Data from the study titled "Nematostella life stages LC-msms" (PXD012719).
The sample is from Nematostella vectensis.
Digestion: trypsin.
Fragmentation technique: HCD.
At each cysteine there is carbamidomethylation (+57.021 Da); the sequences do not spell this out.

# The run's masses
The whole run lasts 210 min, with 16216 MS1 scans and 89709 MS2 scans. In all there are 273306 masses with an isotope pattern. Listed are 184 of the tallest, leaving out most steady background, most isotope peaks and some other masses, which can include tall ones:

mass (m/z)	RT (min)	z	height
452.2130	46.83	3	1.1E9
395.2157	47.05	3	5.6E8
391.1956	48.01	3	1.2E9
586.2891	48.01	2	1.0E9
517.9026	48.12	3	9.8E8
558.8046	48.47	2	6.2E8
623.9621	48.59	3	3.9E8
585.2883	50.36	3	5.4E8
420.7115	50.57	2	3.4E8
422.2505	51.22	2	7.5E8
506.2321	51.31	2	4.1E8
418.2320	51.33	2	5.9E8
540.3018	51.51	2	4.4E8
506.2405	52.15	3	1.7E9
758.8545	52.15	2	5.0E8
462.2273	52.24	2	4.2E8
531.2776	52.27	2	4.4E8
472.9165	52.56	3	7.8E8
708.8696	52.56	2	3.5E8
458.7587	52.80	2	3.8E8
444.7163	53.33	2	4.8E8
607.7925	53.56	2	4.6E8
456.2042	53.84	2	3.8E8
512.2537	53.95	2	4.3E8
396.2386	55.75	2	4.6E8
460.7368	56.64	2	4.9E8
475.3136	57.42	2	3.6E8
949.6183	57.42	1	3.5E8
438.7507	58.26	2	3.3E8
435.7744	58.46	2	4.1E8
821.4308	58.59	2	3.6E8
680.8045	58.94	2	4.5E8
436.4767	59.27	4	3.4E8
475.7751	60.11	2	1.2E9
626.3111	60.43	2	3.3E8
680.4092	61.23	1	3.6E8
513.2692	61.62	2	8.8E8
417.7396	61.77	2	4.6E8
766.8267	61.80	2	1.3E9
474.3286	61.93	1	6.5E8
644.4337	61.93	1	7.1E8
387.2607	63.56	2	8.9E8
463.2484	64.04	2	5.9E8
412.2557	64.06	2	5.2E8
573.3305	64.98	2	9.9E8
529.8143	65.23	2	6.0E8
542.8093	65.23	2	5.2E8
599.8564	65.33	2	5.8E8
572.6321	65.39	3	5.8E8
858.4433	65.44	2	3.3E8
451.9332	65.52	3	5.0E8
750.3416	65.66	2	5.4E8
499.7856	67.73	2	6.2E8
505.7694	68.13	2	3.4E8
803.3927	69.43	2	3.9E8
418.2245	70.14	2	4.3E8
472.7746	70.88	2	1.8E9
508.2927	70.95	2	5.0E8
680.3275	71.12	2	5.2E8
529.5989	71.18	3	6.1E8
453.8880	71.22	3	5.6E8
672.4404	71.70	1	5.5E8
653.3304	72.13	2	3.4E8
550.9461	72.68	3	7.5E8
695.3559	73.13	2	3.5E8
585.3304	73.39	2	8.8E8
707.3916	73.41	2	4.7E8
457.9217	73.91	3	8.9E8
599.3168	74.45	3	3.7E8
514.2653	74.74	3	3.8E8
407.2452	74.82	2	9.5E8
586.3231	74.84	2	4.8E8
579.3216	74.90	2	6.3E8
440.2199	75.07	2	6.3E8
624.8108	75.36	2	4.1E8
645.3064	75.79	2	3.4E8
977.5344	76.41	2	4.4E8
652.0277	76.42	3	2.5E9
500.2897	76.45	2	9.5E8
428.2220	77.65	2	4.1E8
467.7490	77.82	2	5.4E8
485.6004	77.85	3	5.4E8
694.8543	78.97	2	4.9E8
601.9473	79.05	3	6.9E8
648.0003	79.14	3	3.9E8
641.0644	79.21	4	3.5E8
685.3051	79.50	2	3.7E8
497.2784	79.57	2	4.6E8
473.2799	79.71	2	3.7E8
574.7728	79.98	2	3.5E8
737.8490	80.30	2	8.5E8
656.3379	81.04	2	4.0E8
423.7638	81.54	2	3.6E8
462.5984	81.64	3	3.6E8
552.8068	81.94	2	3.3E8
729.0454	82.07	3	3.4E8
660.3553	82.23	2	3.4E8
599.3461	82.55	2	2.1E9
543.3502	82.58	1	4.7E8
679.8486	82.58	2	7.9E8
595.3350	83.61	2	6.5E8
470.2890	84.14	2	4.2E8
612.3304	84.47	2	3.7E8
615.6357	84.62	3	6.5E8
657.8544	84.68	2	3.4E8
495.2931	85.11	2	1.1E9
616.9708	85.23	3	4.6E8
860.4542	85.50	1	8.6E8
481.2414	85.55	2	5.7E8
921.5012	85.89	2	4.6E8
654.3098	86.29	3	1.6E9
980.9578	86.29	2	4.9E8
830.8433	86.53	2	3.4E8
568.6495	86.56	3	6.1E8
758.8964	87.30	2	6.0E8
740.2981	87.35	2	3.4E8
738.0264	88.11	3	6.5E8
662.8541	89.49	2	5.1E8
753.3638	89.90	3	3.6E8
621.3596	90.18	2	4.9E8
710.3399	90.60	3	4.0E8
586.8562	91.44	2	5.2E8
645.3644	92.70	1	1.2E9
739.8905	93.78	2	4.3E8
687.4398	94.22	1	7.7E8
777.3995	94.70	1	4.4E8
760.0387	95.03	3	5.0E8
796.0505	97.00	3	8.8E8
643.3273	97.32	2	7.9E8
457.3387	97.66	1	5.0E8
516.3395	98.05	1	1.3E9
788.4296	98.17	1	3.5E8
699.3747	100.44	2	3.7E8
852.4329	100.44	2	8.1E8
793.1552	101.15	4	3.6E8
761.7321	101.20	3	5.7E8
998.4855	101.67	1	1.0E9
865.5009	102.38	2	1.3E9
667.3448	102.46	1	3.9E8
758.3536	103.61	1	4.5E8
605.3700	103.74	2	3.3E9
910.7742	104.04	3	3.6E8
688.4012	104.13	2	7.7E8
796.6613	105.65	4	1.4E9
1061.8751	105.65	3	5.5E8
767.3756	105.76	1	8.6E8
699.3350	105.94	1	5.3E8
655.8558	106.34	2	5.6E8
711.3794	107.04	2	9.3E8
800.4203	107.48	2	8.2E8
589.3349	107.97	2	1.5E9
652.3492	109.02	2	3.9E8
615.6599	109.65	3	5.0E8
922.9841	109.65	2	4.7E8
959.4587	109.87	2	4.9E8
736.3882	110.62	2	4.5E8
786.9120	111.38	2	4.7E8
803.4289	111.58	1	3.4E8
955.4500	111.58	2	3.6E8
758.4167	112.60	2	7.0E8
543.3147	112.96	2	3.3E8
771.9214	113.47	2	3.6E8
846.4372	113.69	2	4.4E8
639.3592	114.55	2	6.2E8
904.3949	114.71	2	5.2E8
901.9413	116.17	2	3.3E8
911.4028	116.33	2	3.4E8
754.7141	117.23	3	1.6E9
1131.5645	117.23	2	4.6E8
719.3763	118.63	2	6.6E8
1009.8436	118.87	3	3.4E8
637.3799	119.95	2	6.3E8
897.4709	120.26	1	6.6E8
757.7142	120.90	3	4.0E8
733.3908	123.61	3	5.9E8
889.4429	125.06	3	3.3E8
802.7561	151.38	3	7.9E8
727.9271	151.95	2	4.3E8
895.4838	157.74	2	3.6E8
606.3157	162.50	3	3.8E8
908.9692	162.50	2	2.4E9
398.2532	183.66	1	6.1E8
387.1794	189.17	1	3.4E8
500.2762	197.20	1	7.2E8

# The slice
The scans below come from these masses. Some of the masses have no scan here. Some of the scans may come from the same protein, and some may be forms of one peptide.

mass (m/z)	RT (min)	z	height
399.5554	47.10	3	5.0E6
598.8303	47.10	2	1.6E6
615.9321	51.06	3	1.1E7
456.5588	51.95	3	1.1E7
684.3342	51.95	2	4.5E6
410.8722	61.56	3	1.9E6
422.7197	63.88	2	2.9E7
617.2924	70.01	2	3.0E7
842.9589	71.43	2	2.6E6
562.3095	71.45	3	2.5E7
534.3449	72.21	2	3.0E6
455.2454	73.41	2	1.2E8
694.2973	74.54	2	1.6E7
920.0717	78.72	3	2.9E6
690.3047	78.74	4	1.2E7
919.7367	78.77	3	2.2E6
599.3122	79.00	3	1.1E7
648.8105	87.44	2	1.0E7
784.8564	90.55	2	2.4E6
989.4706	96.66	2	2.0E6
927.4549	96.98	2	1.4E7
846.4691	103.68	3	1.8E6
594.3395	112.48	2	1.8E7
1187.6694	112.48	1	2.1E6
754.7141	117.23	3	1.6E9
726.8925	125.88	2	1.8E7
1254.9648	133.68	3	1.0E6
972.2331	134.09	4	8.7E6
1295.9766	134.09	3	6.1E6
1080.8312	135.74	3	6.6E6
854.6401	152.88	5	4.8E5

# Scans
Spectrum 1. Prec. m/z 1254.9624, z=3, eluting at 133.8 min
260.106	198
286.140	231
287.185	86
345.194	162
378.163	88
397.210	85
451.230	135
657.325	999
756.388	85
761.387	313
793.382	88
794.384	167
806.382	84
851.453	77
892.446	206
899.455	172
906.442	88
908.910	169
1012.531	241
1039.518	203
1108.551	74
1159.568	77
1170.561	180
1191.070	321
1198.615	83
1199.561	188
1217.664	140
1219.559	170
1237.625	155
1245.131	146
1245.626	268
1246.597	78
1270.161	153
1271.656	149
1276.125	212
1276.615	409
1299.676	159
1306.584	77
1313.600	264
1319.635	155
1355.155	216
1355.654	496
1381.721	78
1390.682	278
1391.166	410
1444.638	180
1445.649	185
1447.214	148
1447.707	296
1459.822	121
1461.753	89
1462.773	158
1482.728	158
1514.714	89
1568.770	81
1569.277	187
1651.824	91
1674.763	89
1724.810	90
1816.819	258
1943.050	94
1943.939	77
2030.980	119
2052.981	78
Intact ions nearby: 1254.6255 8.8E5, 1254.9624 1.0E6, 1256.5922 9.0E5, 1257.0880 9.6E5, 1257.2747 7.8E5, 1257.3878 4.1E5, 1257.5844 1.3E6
Peak identities:
- 657.33: y5
- 1355.65: y26(2+) M+1
- 1191.07: y22(2+)
- 1447.71: y28(2+) M+1
- 1390.68: y27(2+)
- 286.14: b3
- 1355.16: y26(2+)
- 1276.13: y24(2+)
- 1569.28: y31(2+) M+1
- 794.38: y14(2+)
- 1482.73: y29(2+)
- 1319.64: y25(2+)
- 1447.21: y28(2+)
- 397.21: y3
- 756.39: y6
- 1568.77: y31(2+)
- 851.45: b9-18
Putative peptide: ADVLNLTAALAASGLPQAIESPASRDEDASAVPYYSK isolated at M+1
P(correct): 50%
Alternative assignments: ADVLN[Deamidated]LTAALAASGLPQAIESPASRDEDASAVPYYSK [40%]

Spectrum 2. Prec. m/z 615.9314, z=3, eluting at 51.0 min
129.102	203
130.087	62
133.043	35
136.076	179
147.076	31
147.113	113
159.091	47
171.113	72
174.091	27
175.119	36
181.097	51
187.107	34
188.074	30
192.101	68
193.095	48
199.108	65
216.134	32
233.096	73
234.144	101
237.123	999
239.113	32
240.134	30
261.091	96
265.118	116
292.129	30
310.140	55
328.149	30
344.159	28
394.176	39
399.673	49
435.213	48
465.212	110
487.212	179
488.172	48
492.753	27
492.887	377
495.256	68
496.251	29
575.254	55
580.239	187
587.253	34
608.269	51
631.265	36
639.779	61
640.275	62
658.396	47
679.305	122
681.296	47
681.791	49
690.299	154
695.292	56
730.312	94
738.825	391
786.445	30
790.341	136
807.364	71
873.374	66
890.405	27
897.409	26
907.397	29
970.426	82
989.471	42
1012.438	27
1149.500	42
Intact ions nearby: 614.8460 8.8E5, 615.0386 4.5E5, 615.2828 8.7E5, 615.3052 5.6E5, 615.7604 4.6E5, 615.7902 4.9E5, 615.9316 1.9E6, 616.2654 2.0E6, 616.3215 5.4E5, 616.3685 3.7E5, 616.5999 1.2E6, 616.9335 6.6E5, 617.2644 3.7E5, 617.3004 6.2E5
Peak identities: no assignments
Putative peptide: unknown

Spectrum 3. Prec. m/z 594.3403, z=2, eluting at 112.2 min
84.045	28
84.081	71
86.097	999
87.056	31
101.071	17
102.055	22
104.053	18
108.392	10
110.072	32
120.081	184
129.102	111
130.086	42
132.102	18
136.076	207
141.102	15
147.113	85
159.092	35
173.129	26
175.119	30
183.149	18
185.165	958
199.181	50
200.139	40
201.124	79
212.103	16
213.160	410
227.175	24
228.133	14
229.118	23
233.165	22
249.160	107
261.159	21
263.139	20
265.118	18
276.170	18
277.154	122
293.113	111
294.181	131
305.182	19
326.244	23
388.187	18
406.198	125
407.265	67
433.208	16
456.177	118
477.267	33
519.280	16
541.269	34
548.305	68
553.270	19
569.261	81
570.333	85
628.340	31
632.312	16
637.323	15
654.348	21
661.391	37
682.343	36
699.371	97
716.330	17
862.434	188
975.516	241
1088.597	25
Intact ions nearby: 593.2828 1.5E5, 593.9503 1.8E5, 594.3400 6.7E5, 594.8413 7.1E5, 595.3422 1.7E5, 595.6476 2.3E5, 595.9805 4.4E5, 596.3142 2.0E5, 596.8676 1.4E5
Peak identities:
- 86.10: immonium L/I
- 185.17: a2
- 213.16: b2
- 975.52: y7
- 136.08: immonium Y
- 862.43: y6
- 120.08: immonium F
- 294.18: y2
- 406.20: int(IYE)
- 277.15: y2-17
- 456.18: int(YEY)
- 293.11: int(YE)
- 129.10: y1-18
- 699.37: y5
- 147.11: y1
- 570.33: y4
- 569.26: int(IYEY)
- 84.08: immonium K-17
- 407.27: y3
- 199.18: int(II-28)
- 130.09: y1-17
- 682.34: y5-17
- 84.05: immonium E-18
- 1088.60: y8
- 227.18: int(II)
- 326.24: b3
- 233.17: int(LF-28)
- 102.06: immonium E
- 261.16: int(LF)
- 553.27: int(EYLF)
- 265.12: int(YE-28)
- 276.17: y2-18
- 388.19: int(IYE-18)
- 519.28: int(IIYE)
Putative peptide: VIIYEYLFK
P(correct): 99%

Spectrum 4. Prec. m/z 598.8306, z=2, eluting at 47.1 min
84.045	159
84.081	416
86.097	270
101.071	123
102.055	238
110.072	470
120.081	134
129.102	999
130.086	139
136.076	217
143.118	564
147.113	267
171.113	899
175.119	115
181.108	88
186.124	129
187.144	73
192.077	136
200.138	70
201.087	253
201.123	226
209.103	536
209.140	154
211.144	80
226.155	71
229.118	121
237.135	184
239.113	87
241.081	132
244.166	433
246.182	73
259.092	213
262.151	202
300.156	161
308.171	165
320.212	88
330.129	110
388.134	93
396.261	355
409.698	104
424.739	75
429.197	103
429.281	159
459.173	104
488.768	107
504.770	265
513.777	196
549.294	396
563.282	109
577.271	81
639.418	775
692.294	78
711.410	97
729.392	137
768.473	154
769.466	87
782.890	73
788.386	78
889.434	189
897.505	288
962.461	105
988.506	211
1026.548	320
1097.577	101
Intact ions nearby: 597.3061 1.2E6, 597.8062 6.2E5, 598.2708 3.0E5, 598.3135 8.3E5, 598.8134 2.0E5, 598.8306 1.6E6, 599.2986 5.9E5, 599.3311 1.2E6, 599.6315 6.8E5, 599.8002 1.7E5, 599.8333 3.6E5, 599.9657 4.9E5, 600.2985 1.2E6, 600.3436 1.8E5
Peak identities:
- 129.10: y1-18
- 171.11: b2
- 639.42: y6
- 143.12: a2
- 244.17: y2
- 84.08: immonium K-17
- 549.29: y10(2+)
- 396.26: int(PLGK)
- 1026.55: y9
- 897.51: y8
- 86.10: immonium L/I
- 147.11: y1
- 504.77: y9-18(2+)
- 201.09: int(AE)
- 102.06: immonium E
- 259.09: int(EE)
- 513.78: y9(2+)
- 300.16: b3
- 84.05: immonium E-18
- 429.28: y4
- 130.09: y1-17
- 241.08: int(EE-18)
- 186.12: int(GK)
- 330.13: int(AEE)
- 459.17: int(AEEE)
- 429.20: b4
- 1097.58: y10
- 388.13: int(EEE)
- 320.21: y6(2+)
- 211.14: int(PL)
- 226.16: y2-18
Putative peptide: VAEEEPLGKPK
P(correct): 99%

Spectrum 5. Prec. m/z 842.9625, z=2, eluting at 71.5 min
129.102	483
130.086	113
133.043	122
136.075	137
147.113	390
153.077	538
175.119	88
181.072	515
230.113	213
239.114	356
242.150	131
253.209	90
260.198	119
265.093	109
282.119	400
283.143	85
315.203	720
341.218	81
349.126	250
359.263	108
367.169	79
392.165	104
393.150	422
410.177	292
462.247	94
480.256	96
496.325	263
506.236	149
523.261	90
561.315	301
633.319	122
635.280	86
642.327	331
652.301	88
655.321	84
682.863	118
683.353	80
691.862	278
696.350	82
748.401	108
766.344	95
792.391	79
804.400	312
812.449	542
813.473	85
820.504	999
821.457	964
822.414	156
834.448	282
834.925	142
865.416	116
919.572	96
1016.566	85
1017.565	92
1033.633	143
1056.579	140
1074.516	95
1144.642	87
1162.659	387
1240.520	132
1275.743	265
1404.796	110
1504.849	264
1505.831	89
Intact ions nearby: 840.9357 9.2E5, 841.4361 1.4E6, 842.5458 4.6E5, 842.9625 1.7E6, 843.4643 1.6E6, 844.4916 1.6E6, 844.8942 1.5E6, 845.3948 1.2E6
Peak identities:
- 820.50: y7
- 153.08: a1
- 181.07: b1
- 129.10: y1-18
- 393.15: b3-17
- 282.12: b2
- 147.11: y1
- 1162.66: y10
- 561.32: int(PNLHV)
- 410.18: b3
- 834.45: precursor-17(2+)
- 1275.74: y11
- 1504.85: y13
- 496.33: y4
- 230.11: int(TQ)
- 506.24: b4-17
- 242.15: int(QI)
- 260.20: y2
- 865.42: b7
- 130.09: y1-17
- 359.26: y3
- 392.17: b3-18
- 919.57: y8
- 766.34: b6
- 462.25: int(PNLH)
- 523.26: b4
- 652.30: b5
- 1144.64: y10-18
- 635.28: b5-17
- 655.32: b11-17(2+)
Putative peptide: [Carbamyl]-HTQIENVPNLHVIK
P(correct): 90%

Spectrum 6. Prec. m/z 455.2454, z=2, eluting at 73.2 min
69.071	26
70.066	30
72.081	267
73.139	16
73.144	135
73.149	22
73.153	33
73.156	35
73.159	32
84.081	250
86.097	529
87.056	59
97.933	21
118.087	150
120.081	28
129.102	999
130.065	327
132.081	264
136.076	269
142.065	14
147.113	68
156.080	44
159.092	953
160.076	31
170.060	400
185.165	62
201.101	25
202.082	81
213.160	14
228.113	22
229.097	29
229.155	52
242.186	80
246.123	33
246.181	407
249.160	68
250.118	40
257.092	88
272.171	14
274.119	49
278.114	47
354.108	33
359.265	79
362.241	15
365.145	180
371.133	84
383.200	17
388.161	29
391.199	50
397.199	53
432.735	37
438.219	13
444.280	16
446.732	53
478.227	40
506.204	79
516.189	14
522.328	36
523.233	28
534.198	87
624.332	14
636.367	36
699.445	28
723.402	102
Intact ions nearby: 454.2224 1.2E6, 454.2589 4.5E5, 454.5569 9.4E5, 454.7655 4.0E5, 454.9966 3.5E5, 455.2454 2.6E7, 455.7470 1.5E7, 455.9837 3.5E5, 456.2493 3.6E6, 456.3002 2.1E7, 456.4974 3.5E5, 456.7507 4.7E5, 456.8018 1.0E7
Peak identities:
- 129.10: y1-18
- 86.10: immonium L/I
- 246.18: y2
- 136.08: immonium Y
- 72.08: immonium V
- 84.08: immonium K-17
- 534.20: b4-17
- 359.27: y3
- 147.11: y1
- 87.06: immonium N
- 446.73: precursor-17(2+)
- 229.16: y2-17
- 391.20: b3
Putative peptide: LNYCLVK
P(correct): 30%

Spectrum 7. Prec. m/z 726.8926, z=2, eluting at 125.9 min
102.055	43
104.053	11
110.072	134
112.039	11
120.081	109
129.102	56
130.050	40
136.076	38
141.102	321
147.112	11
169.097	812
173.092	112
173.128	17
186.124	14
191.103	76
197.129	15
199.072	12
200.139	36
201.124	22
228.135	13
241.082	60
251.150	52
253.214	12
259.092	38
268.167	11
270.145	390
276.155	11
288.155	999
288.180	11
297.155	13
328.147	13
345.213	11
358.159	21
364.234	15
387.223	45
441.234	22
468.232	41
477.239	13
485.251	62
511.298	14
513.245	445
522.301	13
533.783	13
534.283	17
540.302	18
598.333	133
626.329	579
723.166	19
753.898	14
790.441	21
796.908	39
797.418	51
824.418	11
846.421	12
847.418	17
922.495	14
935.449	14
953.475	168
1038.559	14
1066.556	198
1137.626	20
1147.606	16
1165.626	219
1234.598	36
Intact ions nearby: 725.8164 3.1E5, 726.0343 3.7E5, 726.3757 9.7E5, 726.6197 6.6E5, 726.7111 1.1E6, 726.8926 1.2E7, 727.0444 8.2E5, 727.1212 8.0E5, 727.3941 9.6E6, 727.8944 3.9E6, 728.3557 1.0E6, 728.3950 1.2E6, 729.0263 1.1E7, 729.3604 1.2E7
Peak identities:
- 288.16: y3
- 169.10: int(PA)
- 626.33: b5
- 513.25: b4
- 270.15: y3-18
- 141.10: int(PA-28)
- 1165.63: b10
- 1066.56: b9
- 953.48: b8
- 110.07: immonium H
- 598.33: a5
- 173.09: y2-18
- 120.08: immonium F
- 191.10: y2
- 485.25: a4
- 251.15: int(LH)
- 387.22: y4
- 102.06: y1-18
- 468.23: b8-18(2+)
- 441.23: int(LPTE)
- 1137.63: a10
- 540.30: int(PTEIV)
- 534.28: b9(2+) M+1
- 1147.61: b10-18
- 197.13: int(VP)
- 364.23: int(LHL)
- 1038.56: a9
- 533.78: b9(2+)
- 477.24: b8(2+)
- 268.17: int(VPA)
Putative peptide: DFLHLPTEIVPAT
P(correct): 99%

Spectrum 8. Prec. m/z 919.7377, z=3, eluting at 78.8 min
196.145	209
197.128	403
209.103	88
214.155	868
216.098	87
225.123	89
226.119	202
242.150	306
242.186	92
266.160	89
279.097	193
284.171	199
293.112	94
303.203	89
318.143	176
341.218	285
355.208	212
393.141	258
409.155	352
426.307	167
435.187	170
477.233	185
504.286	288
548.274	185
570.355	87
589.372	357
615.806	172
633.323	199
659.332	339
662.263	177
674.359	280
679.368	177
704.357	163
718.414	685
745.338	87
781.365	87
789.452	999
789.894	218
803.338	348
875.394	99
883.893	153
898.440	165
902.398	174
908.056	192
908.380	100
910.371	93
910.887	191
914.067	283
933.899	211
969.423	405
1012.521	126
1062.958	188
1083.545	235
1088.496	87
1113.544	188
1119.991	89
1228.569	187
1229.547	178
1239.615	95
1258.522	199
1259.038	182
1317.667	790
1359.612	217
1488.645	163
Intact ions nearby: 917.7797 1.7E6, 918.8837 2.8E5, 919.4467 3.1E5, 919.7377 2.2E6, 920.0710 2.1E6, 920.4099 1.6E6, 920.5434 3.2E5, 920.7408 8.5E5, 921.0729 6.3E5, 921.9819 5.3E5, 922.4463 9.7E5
Peak identities:
- 214.16: a2
- 969.42: y17(2+)
- 803.34: b6-17
- 242.15: b2
- 914.07: precursor-17(3+)
- 674.36: y6
- 393.14: int(YDN)
- 1359.61: y12
- 355.21: y3
- 933.90: y16(2+)
- 1258.52: y21(2+)
- 284.17: y2
- 1113.54: y10
- 1228.57: y11
- 548.27: y10-18(2+)
- 898.44: y8
- 1488.65: y13
- 266.16: y2-18
- 225.12: b2-17
- 1088.50: b9-18
Putative peptide: QIYDNWATNYEMDTNSHGYVAHK
P(correct): 99%

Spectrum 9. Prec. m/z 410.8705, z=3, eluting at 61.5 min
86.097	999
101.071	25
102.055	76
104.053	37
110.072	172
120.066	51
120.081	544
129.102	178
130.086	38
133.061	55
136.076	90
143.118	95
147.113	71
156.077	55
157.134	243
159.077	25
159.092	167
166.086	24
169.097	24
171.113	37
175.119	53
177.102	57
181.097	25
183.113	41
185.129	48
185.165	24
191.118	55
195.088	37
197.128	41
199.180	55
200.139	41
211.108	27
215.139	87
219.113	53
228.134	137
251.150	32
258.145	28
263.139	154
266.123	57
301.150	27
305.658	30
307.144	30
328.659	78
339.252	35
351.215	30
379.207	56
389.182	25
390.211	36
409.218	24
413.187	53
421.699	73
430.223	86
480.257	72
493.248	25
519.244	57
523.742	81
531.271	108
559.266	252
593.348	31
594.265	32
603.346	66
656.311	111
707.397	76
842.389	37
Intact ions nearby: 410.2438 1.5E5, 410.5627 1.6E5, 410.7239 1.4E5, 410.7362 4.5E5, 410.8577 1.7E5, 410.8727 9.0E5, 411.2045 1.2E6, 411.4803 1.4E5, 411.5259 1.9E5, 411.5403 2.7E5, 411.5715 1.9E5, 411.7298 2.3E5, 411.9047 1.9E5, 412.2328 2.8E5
Peak identities:
- 86.10: immonium L/I
- 120.08: immonium F
- 157.13: a2
- 110.07: immonium H
- 159.09: immonium W
- 656.31: y5
- 143.12: int(LG-28)
- 523.74: y8(2+)
- 328.66: y5(2+)
- 102.06: immonium E
- 421.70: y6(2+)
- 175.12: y1
- 413.19: y6-17(2+)
- 185.13: b2
- 842.39: y6
- 171.11: int(LG)
- 390.21: y3
- 101.07: immonium Q
Putative peptide: ALGFWHEQSR
P(correct): 35%
Alternative assignments: AIGFWHEQSR [35%]

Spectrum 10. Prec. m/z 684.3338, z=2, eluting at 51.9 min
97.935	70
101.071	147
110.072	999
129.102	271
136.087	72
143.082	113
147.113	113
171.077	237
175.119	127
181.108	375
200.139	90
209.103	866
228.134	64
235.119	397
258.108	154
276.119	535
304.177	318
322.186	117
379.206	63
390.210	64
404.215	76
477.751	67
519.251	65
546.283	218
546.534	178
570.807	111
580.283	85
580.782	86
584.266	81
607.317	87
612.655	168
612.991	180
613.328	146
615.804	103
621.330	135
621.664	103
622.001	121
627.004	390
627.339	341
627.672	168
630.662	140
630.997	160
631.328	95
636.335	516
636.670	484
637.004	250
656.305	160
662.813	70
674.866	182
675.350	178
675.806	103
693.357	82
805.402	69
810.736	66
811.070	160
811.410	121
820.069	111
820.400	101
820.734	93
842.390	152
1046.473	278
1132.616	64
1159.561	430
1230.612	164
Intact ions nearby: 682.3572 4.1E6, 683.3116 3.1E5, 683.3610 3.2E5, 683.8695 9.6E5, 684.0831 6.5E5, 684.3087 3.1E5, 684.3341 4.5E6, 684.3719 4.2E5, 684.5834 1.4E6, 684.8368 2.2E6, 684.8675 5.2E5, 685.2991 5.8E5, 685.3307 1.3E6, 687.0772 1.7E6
Peak identities:
- 110.07: immonium H
- 209.10: b2
- 1159.56: y9
- 181.11: a2
- 304.18: b3-18
- 1046.47: y8
- 1230.61: y10
- 656.31: y5
- 842.39: y6
- 101.07: immonium Q
- 175.12: y1
- 322.19: b3
- 615.80: y10(2+)
- 580.78: y9(2+) M+1
- 580.28: y9(2+)
- 519.25: y4
- 390.21: y3
- 379.21: b4
Putative peptide: HALGFWHEQSR
P(correct): 50%
Alternative assignments: HAIGFWHEQSR [50%]

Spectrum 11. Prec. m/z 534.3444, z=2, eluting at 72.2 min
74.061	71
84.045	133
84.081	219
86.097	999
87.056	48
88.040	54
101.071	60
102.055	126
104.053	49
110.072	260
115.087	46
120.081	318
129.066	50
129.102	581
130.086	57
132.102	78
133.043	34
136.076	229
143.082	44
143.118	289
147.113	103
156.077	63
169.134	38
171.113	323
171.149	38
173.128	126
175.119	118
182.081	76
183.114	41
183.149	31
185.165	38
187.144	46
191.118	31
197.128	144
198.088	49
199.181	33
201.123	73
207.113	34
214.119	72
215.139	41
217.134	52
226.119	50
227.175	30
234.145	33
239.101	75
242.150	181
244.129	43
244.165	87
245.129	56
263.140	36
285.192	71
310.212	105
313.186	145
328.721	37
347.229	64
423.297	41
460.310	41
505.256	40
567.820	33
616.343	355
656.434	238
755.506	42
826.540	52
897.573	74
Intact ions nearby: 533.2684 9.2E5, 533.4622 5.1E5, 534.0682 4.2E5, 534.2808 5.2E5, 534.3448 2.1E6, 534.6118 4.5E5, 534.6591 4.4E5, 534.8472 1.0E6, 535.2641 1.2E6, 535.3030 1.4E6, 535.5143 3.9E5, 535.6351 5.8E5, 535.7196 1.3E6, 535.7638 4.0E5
Peak identities:
- 86.10: immonium L/I
- 129.10: y1-18
- 171.11: b2
- 143.12: a2
- 656.43: y6
- 84.08: immonium K-17
- 242.15: b3
- 313.19: b4
- 310.21: int(PVI)
- 147.11: y1
- 897.57: y9
- 214.12: int(AAA)
- 285.19: a4
- 347.23: y3
- 130.09: y1-17
- 826.54: y8
- 755.51: y7
- 423.30: int(PVII)
- 460.31: y4
- 328.72: y6(2+)
- 234.15: y2
Putative peptide: VAAAVPVIISK
P(correct): 99%

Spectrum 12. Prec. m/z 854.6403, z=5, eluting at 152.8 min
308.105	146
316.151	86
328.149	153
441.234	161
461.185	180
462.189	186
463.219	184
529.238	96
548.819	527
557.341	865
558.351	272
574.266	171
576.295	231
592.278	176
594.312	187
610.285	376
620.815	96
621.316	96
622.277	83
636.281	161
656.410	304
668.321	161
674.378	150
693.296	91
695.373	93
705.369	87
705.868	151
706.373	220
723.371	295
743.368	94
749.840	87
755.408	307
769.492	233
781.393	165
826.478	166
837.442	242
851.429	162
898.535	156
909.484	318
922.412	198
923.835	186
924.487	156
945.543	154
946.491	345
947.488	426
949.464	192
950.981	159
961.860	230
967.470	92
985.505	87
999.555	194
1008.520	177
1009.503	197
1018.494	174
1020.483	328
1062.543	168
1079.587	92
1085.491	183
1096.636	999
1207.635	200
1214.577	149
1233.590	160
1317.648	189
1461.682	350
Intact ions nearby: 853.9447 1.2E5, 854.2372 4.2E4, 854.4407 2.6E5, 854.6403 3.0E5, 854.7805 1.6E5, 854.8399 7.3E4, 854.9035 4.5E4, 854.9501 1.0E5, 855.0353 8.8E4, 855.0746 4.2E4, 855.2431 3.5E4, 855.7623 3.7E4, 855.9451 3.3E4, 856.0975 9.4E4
Peak identities:
- 1096.64: y10
- 557.34: y5
- 548.82: y10(2+)
- 656.41: y6
- 769.49: y7
- 922.41: b6
- 999.56: y26(3+)
- 923.84: y24(3+)
- 636.28: b8(2+)
- 441.23: int(LPTE)
- 898.54: y8
- 328.15: int(PTE)
- 308.11: b2
- 693.30: b9(2+)
- 749.84: b10(2+)
- 622.28: b4
Putative peptide: FCWKHYYWNLTNEGITYLRDFLHLPTEIVPATLR isolated at M+2
P(correct): 80%
Alternative assignments: FCWKHYYWNLTN[Deamidated]EGITYLRDFLHLPTEIVPATLR isolated at M+1 [5%]

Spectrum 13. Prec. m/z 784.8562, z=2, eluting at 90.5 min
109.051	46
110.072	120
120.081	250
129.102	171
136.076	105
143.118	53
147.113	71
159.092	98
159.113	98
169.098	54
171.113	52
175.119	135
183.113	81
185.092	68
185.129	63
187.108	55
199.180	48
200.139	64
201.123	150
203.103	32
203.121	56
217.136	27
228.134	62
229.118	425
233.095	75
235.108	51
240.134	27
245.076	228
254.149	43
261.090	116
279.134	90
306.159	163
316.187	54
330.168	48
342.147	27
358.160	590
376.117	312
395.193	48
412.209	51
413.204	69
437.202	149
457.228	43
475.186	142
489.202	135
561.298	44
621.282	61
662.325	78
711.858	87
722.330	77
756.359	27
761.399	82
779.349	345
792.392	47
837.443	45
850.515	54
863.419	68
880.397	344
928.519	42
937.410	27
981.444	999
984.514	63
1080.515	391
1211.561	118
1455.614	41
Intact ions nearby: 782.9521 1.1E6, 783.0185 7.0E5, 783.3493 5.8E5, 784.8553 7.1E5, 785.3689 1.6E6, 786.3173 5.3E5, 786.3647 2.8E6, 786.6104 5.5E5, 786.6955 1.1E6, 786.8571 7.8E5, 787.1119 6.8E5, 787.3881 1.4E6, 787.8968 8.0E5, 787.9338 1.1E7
Peak identities:
- 981.44: y8
- 358.16: b3
- 229.12: b2
- 1080.52: y9
- 779.35: y6
- 880.40: y7
- 376.12: int(DEM)
- 245.08: int(DE)
- 306.16: y2
- 201.12: a2
- 475.19: int(DEMV)
- 489.20: b4
- 175.12: y1
- 1211.56: y10
- 261.09: int(EM)
- 159.09: immonium W
- 722.33: y5
- 233.10: int(EM-28)
- 185.09: int(TT-18)
- 621.28: y4
- 330.17: a3
- 1455.61: y12
- 203.10: int(TT)
Putative peptide: IDEMVTTGTWEMR
P(correct): 99%

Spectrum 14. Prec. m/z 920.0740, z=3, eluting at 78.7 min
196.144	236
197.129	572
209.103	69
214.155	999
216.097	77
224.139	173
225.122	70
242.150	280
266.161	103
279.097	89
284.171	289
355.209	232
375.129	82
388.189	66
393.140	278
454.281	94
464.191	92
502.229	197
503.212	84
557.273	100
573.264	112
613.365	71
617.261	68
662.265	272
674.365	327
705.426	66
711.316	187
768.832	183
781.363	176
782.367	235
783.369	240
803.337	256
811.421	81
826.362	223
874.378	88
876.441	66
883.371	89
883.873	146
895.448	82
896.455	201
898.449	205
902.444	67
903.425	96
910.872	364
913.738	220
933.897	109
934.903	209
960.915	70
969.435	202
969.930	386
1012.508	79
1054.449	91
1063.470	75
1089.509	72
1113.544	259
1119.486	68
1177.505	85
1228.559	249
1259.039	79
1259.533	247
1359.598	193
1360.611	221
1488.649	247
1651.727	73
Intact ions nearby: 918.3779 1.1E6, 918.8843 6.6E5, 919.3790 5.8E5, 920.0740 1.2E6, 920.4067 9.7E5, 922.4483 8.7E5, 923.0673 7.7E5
Peak identities:
- 214.16: a2
- 969.93: y17(2+) M+1
- 674.37: y6
- 284.17: y2
- 242.15: b2
- 393.14: int(YDN)
- 1113.54: y10
- 803.34: b6-17
- 1228.56: y11
- 1488.65: y13
- 355.21: y3
- 826.36: y14(2+)
- 1360.61: y12 M+1
- 913.74: precursor-18(3+)
- 898.45: y8
- 969.44: y17(2+)
- 502.23: b4-18
- 1359.60: y12
- 224.14: b2-18
- 883.87: y15(2+) M+1
- 933.90: y16(2+)
- 266.16: y2-18
- 557.27: y10(2+)
- 454.28: y4
- 279.10: int(YD)
- 883.37: y15(2+)
- 874.38: b7-17
- 503.21: b4-17
- 811.42: y7
- 1012.51: y9
- 216.10: int(TN)
- 1651.73: y14
- 960.92: y17-17(2+)
- 225.12: b2-17
- 209.10: int(AH)
- 617.26: b5-17
- 1119.49: y19(2+)
- 388.19: b3-17
Putative peptide: QIYDNWATNYEMDTNSHGYVAHK isolated at M+1
P(correct): 98%

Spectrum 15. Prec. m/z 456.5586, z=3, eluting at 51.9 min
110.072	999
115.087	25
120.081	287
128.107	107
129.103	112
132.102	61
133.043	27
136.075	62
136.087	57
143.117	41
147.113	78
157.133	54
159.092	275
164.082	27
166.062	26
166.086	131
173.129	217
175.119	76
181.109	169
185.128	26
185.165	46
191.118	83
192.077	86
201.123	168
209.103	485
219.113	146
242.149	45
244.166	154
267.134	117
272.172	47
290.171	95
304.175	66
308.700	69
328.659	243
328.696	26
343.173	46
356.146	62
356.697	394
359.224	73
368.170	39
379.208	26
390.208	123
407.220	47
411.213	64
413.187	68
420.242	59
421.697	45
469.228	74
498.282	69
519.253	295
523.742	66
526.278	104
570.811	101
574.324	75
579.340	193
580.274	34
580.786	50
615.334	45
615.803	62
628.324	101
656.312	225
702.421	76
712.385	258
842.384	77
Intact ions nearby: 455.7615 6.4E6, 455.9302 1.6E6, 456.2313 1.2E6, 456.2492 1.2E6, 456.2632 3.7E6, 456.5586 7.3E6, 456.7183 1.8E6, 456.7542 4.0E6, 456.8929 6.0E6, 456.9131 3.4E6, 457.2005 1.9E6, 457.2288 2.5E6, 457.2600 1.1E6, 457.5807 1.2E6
Peak identities:
- 110.07: immonium H
- 209.10: b2
- 519.25: y4
- 120.08: immonium F
- 159.09: immonium W
- 328.66: y5(2+)
- 656.31: y5
- 181.11: a2
- 390.21: y3
- 526.28: b5
- 842.38: y6
- 175.12: y1
- 498.28: a5
- 413.19: y6-17(2+)
- 304.18: b3-18
- 523.74: y8(2+)
- 615.80: y10(2+)
- 157.13: int(AL-28)
- 242.15: int(ALG)
- 421.70: y6(2+)
- 379.21: b4
- 185.13: int(AL)
Putative peptide: HALGFWHEQSR
P(correct): 50%
Alternative assignments: HAIGFWHEQSR [50%]

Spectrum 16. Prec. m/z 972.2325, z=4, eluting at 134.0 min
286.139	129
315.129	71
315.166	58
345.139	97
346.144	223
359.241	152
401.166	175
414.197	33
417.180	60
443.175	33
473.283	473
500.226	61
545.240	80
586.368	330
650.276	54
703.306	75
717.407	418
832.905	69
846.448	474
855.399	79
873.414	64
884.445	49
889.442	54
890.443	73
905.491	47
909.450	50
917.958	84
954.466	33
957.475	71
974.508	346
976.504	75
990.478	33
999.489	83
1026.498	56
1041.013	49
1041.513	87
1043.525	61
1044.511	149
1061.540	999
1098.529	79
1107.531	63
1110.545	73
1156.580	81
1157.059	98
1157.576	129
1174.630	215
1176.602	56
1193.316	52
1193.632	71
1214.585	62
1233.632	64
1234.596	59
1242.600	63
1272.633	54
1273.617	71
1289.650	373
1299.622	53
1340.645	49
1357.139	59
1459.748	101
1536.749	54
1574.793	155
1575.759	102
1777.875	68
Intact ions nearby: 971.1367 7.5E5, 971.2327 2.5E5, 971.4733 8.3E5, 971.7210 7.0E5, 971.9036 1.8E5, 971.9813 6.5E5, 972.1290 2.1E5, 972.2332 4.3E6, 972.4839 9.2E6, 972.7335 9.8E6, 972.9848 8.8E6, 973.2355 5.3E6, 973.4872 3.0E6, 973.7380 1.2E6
Peak identities:
- 1061.54: y9
- 846.45: y7
- 473.28: y4
- 717.41: y6
- 1289.65: y11
- 974.51: y8
- 586.37: y5
- 346.14: b3
- 1174.63: y10
- 401.17: int(DGLD)
- 1574.79: y14
- 359.24: y3
- 1044.51: y9-17
- 286.14: int(VGE)
- 1459.75: y13
- 345.14: int(SQE)
- 1041.51: b21-17(2+)
- 917.96: b19(2+)
- 999.49: b20(2+)
- 1156.58: b23(2+)
- 545.24: b6
- 855.40: b10-18
- 1098.53: b22-17(2+)
- 703.31: b8
- 957.48: y8-17
- 315.13: int(DAGA)
- 832.91: b17(2+)
- 1777.88: b18
- 873.41: b10
- 1242.60: b25(2+)
- 1043.53: y9-18
- 417.18: b4
- 315.17: int(TNV)
- 1026.50: y18(2+)
- 889.44: b18(2+)
- 1272.63: y11-17
- 1536.75: b16
- 909.45: b19-17(2+)
- 1041.01: b21-18(2+)
- 990.48: b20-18(2+)
- 954.47: b11-18
Putative peptide: VMDAGAGTGIVGEHLQQLGYTNVDGLDISQEMLNIAR
P(correct): 99%

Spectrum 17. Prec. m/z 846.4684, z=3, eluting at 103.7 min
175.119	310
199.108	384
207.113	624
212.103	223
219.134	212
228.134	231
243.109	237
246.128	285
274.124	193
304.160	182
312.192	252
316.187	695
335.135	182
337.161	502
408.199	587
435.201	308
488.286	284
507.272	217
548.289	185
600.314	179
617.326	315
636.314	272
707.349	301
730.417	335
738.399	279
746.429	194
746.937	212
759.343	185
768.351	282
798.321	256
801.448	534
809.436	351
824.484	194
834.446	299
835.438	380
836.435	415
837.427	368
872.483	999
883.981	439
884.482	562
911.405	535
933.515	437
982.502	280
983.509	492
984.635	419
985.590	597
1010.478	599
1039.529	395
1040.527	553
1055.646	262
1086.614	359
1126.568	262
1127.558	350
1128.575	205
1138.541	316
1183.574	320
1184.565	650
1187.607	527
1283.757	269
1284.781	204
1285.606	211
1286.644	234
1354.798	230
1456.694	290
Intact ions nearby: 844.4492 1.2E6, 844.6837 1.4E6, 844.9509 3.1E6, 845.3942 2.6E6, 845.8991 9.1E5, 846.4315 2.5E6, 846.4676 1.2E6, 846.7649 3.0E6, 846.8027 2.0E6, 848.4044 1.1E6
Peak identities:
- 316.19: y3
- 884.48: b15(2+) M+1
- 883.98: b15(2+)
- 933.52: b16(2+)
- 809.44: b7
- 834.45: b14(2+)
- 738.40: b6
- 219.13: y2
Putative peptide: KHEIMVAPDKEYLLVVIQNPTV isolated at M+1
P(correct): 90%

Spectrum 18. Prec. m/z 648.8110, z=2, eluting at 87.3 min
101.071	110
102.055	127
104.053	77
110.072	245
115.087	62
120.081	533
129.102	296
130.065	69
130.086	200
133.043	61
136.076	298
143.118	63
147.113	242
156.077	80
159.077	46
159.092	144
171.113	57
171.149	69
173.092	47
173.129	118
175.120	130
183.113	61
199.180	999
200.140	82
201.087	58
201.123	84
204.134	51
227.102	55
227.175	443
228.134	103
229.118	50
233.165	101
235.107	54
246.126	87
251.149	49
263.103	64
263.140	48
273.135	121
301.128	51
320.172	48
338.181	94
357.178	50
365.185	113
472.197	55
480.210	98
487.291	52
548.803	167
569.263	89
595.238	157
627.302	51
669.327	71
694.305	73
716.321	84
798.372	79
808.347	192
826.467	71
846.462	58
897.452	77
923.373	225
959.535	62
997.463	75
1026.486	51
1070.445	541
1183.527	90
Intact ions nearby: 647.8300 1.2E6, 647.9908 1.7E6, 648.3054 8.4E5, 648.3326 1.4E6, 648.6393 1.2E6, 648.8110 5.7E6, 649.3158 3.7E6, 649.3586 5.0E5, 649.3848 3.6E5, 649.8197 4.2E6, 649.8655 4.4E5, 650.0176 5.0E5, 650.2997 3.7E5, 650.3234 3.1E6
Peak identities:
- 199.18: a2
- 1070.45: y9
- 120.08: immonium F
- 227.18: b2
- 129.10: y1-18
- 147.11: y1
- 923.37: y8
- 130.09: y1-17
- 808.35: y7
- 595.24: y5
- 365.19: y3
- 480.21: y4
- 1183.53: y10
- 104.05: immonium M
- 694.31: y6
- 263.10: int(FD)
- 235.11: int(FD-28)
Putative peptide: ILFDNVDDSMK
P(correct): 99%

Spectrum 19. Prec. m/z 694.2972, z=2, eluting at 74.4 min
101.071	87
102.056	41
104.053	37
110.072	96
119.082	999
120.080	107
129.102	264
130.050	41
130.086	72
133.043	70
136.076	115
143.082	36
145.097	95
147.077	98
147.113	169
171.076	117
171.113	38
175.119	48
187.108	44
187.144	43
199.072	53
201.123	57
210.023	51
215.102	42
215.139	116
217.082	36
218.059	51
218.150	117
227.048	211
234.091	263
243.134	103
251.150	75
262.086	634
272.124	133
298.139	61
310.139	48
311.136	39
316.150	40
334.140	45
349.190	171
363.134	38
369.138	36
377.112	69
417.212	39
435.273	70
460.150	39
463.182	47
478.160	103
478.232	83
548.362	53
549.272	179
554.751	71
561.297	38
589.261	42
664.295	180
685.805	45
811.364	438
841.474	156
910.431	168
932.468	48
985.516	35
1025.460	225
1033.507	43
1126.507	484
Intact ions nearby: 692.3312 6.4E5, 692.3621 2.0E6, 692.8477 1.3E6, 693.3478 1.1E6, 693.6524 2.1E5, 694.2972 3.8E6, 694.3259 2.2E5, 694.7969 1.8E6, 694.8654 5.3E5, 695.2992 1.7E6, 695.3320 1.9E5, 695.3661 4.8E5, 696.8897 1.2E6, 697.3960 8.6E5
Peak identities:
- 262.09: b2
- 1126.51: y10
- 811.36: y7
- 129.10: y1-18
- 234.09: a2
- 1025.46: y9
- 664.30: y6
- 549.27: y5
- 349.19: y3
- 147.11: y1
- 910.43: y8
- 218.15: y2
- 120.08: immonium F
- 478.16: b4
- 478.23: y4
- 130.09: y1-17
- 554.75: y10-18(2+)
- 133.04: immonium C(cam)
- 377.11: int(CTD)
- 298.14: int(TDV-18)
- 201.12: y2-17
- 199.07: int(TD-18)
- 463.18: int(FDAE)
- 334.14: int(FDA)
- 187.11: int(DV-28)
- 215.10: int(DV)
- 102.06: immonium E
- 316.15: int(TDV)
- 460.15: b4-18
- 363.13: b3
- 104.05: immonium M
- 217.08: int(TD)
Putative peptide: TCTDVFDAEMAK
P(correct): 99%

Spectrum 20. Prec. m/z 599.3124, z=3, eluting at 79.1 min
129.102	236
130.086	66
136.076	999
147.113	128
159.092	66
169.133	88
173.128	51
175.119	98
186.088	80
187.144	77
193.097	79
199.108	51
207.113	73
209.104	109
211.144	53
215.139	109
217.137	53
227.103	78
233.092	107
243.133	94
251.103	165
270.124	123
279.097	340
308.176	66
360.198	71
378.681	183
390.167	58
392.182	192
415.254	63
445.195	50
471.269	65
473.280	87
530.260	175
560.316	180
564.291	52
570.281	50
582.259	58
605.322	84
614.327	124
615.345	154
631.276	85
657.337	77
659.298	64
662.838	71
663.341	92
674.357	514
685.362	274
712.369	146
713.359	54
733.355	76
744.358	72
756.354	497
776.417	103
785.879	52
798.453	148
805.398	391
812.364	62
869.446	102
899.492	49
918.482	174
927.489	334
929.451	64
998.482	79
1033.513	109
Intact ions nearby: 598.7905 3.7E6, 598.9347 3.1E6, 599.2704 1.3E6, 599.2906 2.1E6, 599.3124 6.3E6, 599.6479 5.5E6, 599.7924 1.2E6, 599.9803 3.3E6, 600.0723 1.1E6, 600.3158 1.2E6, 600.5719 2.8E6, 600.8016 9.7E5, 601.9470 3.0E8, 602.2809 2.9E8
Peak identities:
- 136.08: immonium Y
- 756.35: y6
- 927.49: b8
- 685.36: b6
- 129.10: y1-18
- 378.68: y6(2+)
- 560.32: b10-18(2+)
- 530.26: y4
- 798.45: b7
- 147.11: y1
- 614.33: b5
- 215.14: b2
- 869.45: y7
- 243.13: int(LE)
- 998.48: y8
- 227.10: int(PE)
- 187.14: a2
- 130.09: y1-17
- 659.30: y5
- 390.17: int(PEY)
- 211.14: int(LP)
- 199.11: int(PE-28)
- 899.49: a8
Putative peptide: TIRQDALELPEYGYK
P(correct): 99%

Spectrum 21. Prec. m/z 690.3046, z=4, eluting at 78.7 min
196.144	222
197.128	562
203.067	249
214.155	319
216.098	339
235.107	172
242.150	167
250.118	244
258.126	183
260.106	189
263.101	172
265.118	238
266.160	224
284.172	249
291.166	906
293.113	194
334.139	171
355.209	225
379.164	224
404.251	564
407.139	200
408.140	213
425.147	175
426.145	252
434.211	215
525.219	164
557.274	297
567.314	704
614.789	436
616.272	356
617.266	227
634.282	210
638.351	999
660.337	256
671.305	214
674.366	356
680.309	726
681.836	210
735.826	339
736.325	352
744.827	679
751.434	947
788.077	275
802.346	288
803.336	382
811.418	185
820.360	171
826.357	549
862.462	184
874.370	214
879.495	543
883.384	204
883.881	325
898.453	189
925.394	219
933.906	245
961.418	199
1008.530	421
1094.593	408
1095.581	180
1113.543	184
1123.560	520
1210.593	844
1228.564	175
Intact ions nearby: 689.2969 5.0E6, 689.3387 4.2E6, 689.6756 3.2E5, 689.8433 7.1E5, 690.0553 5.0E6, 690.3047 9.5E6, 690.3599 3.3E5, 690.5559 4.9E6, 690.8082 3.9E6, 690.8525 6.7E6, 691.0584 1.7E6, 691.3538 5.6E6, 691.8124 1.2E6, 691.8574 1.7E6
Peak identities:
- 680.31: y12(2+)
- 744.83: y13(2+)
- 826.36: y14(2+)
- 614.79: y11(2+)
- 803.34: b6-17
- 616.27: b5-18
- 674.37: y6
- 736.33: y13-17(2+)
- 735.83: y13-18(2+)
- 883.88: y15(2+) M+1
- 214.16: a2
- 557.27: y10(2+)
- 802.35: b6-18
- 284.17: y2
- 933.91: y16(2+)
- 355.21: y3
- 266.16: y2-18
- 379.16: int(TNY)
- 925.39: y16-17(2+)
- 874.37: b7-17
- 671.31: y12-18(2+)
- 634.28: b5
- 883.38: y15(2+)
- 898.45: y8
- 811.42: y7
- 1113.54: y10
- 1228.56: y11
- 820.36: b6
- 242.15: b2
Putative peptide: QIYDNWATNYEMDTNSHGYVAHK isolated at M+1
P(correct): 98%

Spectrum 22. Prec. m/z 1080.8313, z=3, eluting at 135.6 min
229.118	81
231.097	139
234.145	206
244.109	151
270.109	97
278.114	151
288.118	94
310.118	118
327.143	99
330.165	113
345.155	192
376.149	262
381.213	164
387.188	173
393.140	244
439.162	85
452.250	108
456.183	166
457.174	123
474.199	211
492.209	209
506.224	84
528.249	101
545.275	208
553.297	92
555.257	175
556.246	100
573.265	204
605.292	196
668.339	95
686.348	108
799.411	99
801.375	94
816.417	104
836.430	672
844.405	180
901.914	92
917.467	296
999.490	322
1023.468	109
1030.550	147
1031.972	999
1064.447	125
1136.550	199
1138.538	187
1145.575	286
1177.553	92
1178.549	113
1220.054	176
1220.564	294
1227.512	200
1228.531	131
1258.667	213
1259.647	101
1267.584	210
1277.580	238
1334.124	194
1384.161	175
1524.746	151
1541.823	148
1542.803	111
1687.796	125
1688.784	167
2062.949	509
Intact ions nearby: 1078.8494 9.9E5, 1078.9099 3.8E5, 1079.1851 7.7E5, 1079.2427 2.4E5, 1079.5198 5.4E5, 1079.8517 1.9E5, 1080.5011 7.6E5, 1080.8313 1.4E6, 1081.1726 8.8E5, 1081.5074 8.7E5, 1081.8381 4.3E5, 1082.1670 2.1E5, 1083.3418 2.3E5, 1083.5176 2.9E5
Peak identities:
- 1031.97: y17(2+)
- 836.43: y7
- 2062.95: y17
- 999.49: y8
- 1220.56: y20(2+) M+1
- 376.15: int(PYD)
- 393.14: int(DYN)
- 1277.58: y21(2+)
- 474.20: b4
- 1267.58: y10
- 492.21: int(DYNV)
- 545.28: a5
- 234.15: y2
- 573.27: b5
- 1136.55: y9
- 1334.12: y22(2+)
- 345.16: b3
- 1138.54: y19(2+)
- 844.41: y14(2+)
- 1220.05: y20(2+)
- 555.26: b5-18
- 387.19: int(GTEV)
- 456.18: b4-18
- 381.21: y3
- 244.11: b2
- 1524.75: y13
- 278.11: int(YN)
- 231.10: int(TE)
- 1687.80: y14
- 330.17: int(TEV)
- 1178.55: b10 M+1
- 1023.47: y17-17(2+)
- 686.35: b6
- 452.25: y4
- 327.14: b3-18
- 270.11: int(GTE-18)
- 668.34: b6-18
- 288.12: int(GTE)
- 801.38: b7
- 553.30: y5
- 901.91: y15(2+)
- 1177.55: b10
- 506.22: int(IDYN)
- 229.12: int(EV)
Putative peptide: WGTEVIDYNVPYDYGSIMHYPWTAFSK isolated at M+1
P(correct): 99%

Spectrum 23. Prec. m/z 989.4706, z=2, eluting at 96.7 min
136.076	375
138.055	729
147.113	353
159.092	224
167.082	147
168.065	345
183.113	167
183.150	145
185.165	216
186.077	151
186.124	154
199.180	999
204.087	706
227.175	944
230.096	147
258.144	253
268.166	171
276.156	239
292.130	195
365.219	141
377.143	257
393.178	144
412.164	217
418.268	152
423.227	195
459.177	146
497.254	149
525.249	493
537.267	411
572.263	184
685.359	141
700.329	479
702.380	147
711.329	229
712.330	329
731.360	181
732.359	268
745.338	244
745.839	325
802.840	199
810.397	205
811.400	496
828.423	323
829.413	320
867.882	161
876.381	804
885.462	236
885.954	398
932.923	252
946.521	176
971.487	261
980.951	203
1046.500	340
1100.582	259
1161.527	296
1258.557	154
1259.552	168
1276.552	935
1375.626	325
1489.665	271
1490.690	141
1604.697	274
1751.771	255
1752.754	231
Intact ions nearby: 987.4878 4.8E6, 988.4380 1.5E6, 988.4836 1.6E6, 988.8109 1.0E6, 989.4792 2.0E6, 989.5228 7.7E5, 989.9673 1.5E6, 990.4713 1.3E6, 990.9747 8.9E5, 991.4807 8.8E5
Compared with scan 18, this peptide measures about 681.32 Da heavier. The peaks in common include that scan's b2 and y1. Moved by the same mass: scan 18's y3 to 1046.50 (y8 here), y4 to 1161.53 (y9 here), y5 to 1276.55 (y10 here), y6 to 1375.63 (y11 here), y7 to 1489.67 (y12 here).
Peak identities:
- 199.18: a2
- 227.18: b2
- 1276.55: y10
- 876.38: y14(2+)
- 811.40: y6-17
- 700.33: y5
- 537.27: y4
- 136.08: immonium Y
- 147.11: y1
- 1046.50: y8
- 712.33: b12-18(2+)
- 1375.63: y11
- 745.84: y12(2+) M+1
- 828.42: y6
- 1161.53: y9
- 1604.70: y13
- 1489.67: y12
- 377.14: int(FDN)
- 1751.77: y14
- 258.14: y2-18
- 932.92: y15(2+)
- 745.34: y12(2+)
- 276.16: y2
- 980.95: precursor-17(2+)
- 802.84: y13(2+)
- 423.23: y3
- 572.26: y9-18(2+)
- 1259.55: y10-18 M+1
- 1258.56: y10-18
- 702.38: b6
- 685.36: b6-17
Putative peptide: ILFDNVDDSMKYNFEK
P(correct): 99%

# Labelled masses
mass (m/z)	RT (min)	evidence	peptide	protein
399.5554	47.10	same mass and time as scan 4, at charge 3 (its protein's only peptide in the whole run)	VAEEEPLGKPK	Sarcoplasmic reticulum histidine-rich calcium-binding protein (A7RUU1) (rests on one peptide)
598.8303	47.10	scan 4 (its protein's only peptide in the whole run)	VAEEEPLGKPK	Sarcoplasmic reticulum histidine-rich calcium-binding protein (A7RUU1) (rests on one peptide)
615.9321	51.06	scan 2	unknown	-
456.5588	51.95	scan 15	HALGFWHEQSR (I or L uncertain)	Metalloendopeptidase (A7S8W2)
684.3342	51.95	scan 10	HALGFWHEQSR (I or L uncertain)	Metalloendopeptidase (A7S8W2)
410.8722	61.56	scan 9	ALGFWHEQSR (only a guess)	Metalloendopeptidase (A7S8W2), if the peptide is right
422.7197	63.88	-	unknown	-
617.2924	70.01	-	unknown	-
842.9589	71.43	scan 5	[Carbamyl]-HTQIENVPNLHVIK	Plectin/eS10 N-terminal domain-containing protein (A7RLM9)
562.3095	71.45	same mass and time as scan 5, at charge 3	[Carbamyl]-HTQIENVPNLHVIK	Plectin/eS10 N-terminal domain-containing protein (A7RLM9)
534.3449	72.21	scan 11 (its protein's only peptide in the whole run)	VAAAVPVIISK	Dr1-associated corepressor (A7S4W7) (rests on one peptide)
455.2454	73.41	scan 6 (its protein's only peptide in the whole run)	LNYCLVK (only a guess)	Nudix hydrolase domain-containing protein (A7SZ60), if the peptide is right (rests on one peptide)
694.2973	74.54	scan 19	TCTDVFDAEMAK	Methyltransferase domain-containing protein (A7RRY0)
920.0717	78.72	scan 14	QIYDNWATNYEMDTNSHGYVAHK isolated at M+1	Methyltransferase domain-containing protein (A7RRY0)
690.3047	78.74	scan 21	QIYDNWATNYEMDTNSHGYVAHK isolated at M+1	Methyltransferase domain-containing protein (A7RRY0)
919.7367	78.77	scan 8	QIYDNWATNYEMDTNSHGYVAHK	Methyltransferase domain-containing protein (A7RRY0)
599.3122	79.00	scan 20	TIRQDALELPEYGYK	Methyltransferase domain-containing protein (A7RRY0)
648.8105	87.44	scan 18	ILFDNVDDSMK	Metalloendopeptidase (A7S8W2)
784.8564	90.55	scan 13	IDEMVTTGTWEMR	Methyltransferase domain-containing protein (A7RRY0)
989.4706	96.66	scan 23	ILFDNVDDSMKYNFEK	Metalloendopeptidase (A7S8W2)
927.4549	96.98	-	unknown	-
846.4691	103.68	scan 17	KHEIMVAPDKEYLLVVIQNPTV isolated at M+1	Dynein light chain roadblock (A7SMZ7)
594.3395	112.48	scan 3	VIIYEYLFK	Plectin/eS10 N-terminal domain-containing protein (A7RLM9)
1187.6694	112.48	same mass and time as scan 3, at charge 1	VIIYEYLFK	Plectin/eS10 N-terminal domain-containing protein (A7RLM9)
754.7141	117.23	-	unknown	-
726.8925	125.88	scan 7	DFLHLPTEIVPAT	Plectin/eS10 N-terminal domain-containing protein (A7RLM9)
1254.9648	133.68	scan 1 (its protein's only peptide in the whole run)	ADVLNLTAALAASGLPQAIESPASRDEDASAVPYYSK isolated at M+1 (uncertain)	E3 ubiquitin-protein ligase UBR4 N-terminal domain-containing protein (A7RYW7) (rests on one peptide)
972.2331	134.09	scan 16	VMDAGAGTGIVGEHLQQLGYTNVDGLDISQEMLNIAR	Methyltransferase domain-containing protein (A7RRY0)
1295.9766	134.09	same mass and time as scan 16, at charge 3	VMDAGAGTGIVGEHLQQLGYTNVDGLDISQEMLNIAR	Methyltransferase domain-containing protein (A7RRY0)
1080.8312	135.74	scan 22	WGTEVIDYNVPYDYGSIMHYPWTAFSK isolated at M+1	Metalloendopeptidase (A7S8W2)
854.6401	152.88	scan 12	FCWKHYYWNLTNEGITYLRDFLHLPTEIVPATLR isolated at M+2 (uncertain)	Plectin/eS10 N-terminal domain-containing protein (A7RLM9)

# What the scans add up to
- Scans 3, 5, 7 and 12: 4 peptides of Plectin/eS10 N-terminal domain-containing protein (NEMVEDRAFT_v1g239161, A7RLM9). These scans cover residues 9-17, 32-45 and 60-93 of its 166 residues.
- Scans 8, 13, 14, 16, 19, 20 and 21: 5 peptides of Methyltransferase domain-containing protein (NEMVEDRAFT_v1g240279, A7RRY0). These scans cover residues 24-58, 69-105, 166-180 and 183-195 of its 223 residues.
- Scans 10, 15, 18, 22 and 23: 4 peptides of Metalloendopeptidase (NEMVEDRAFT_v1g109423, A7S8W2). These scans cover residues 66-76, 85-100 and 103-129 of its 167 residues. Scan 9 may belong here too.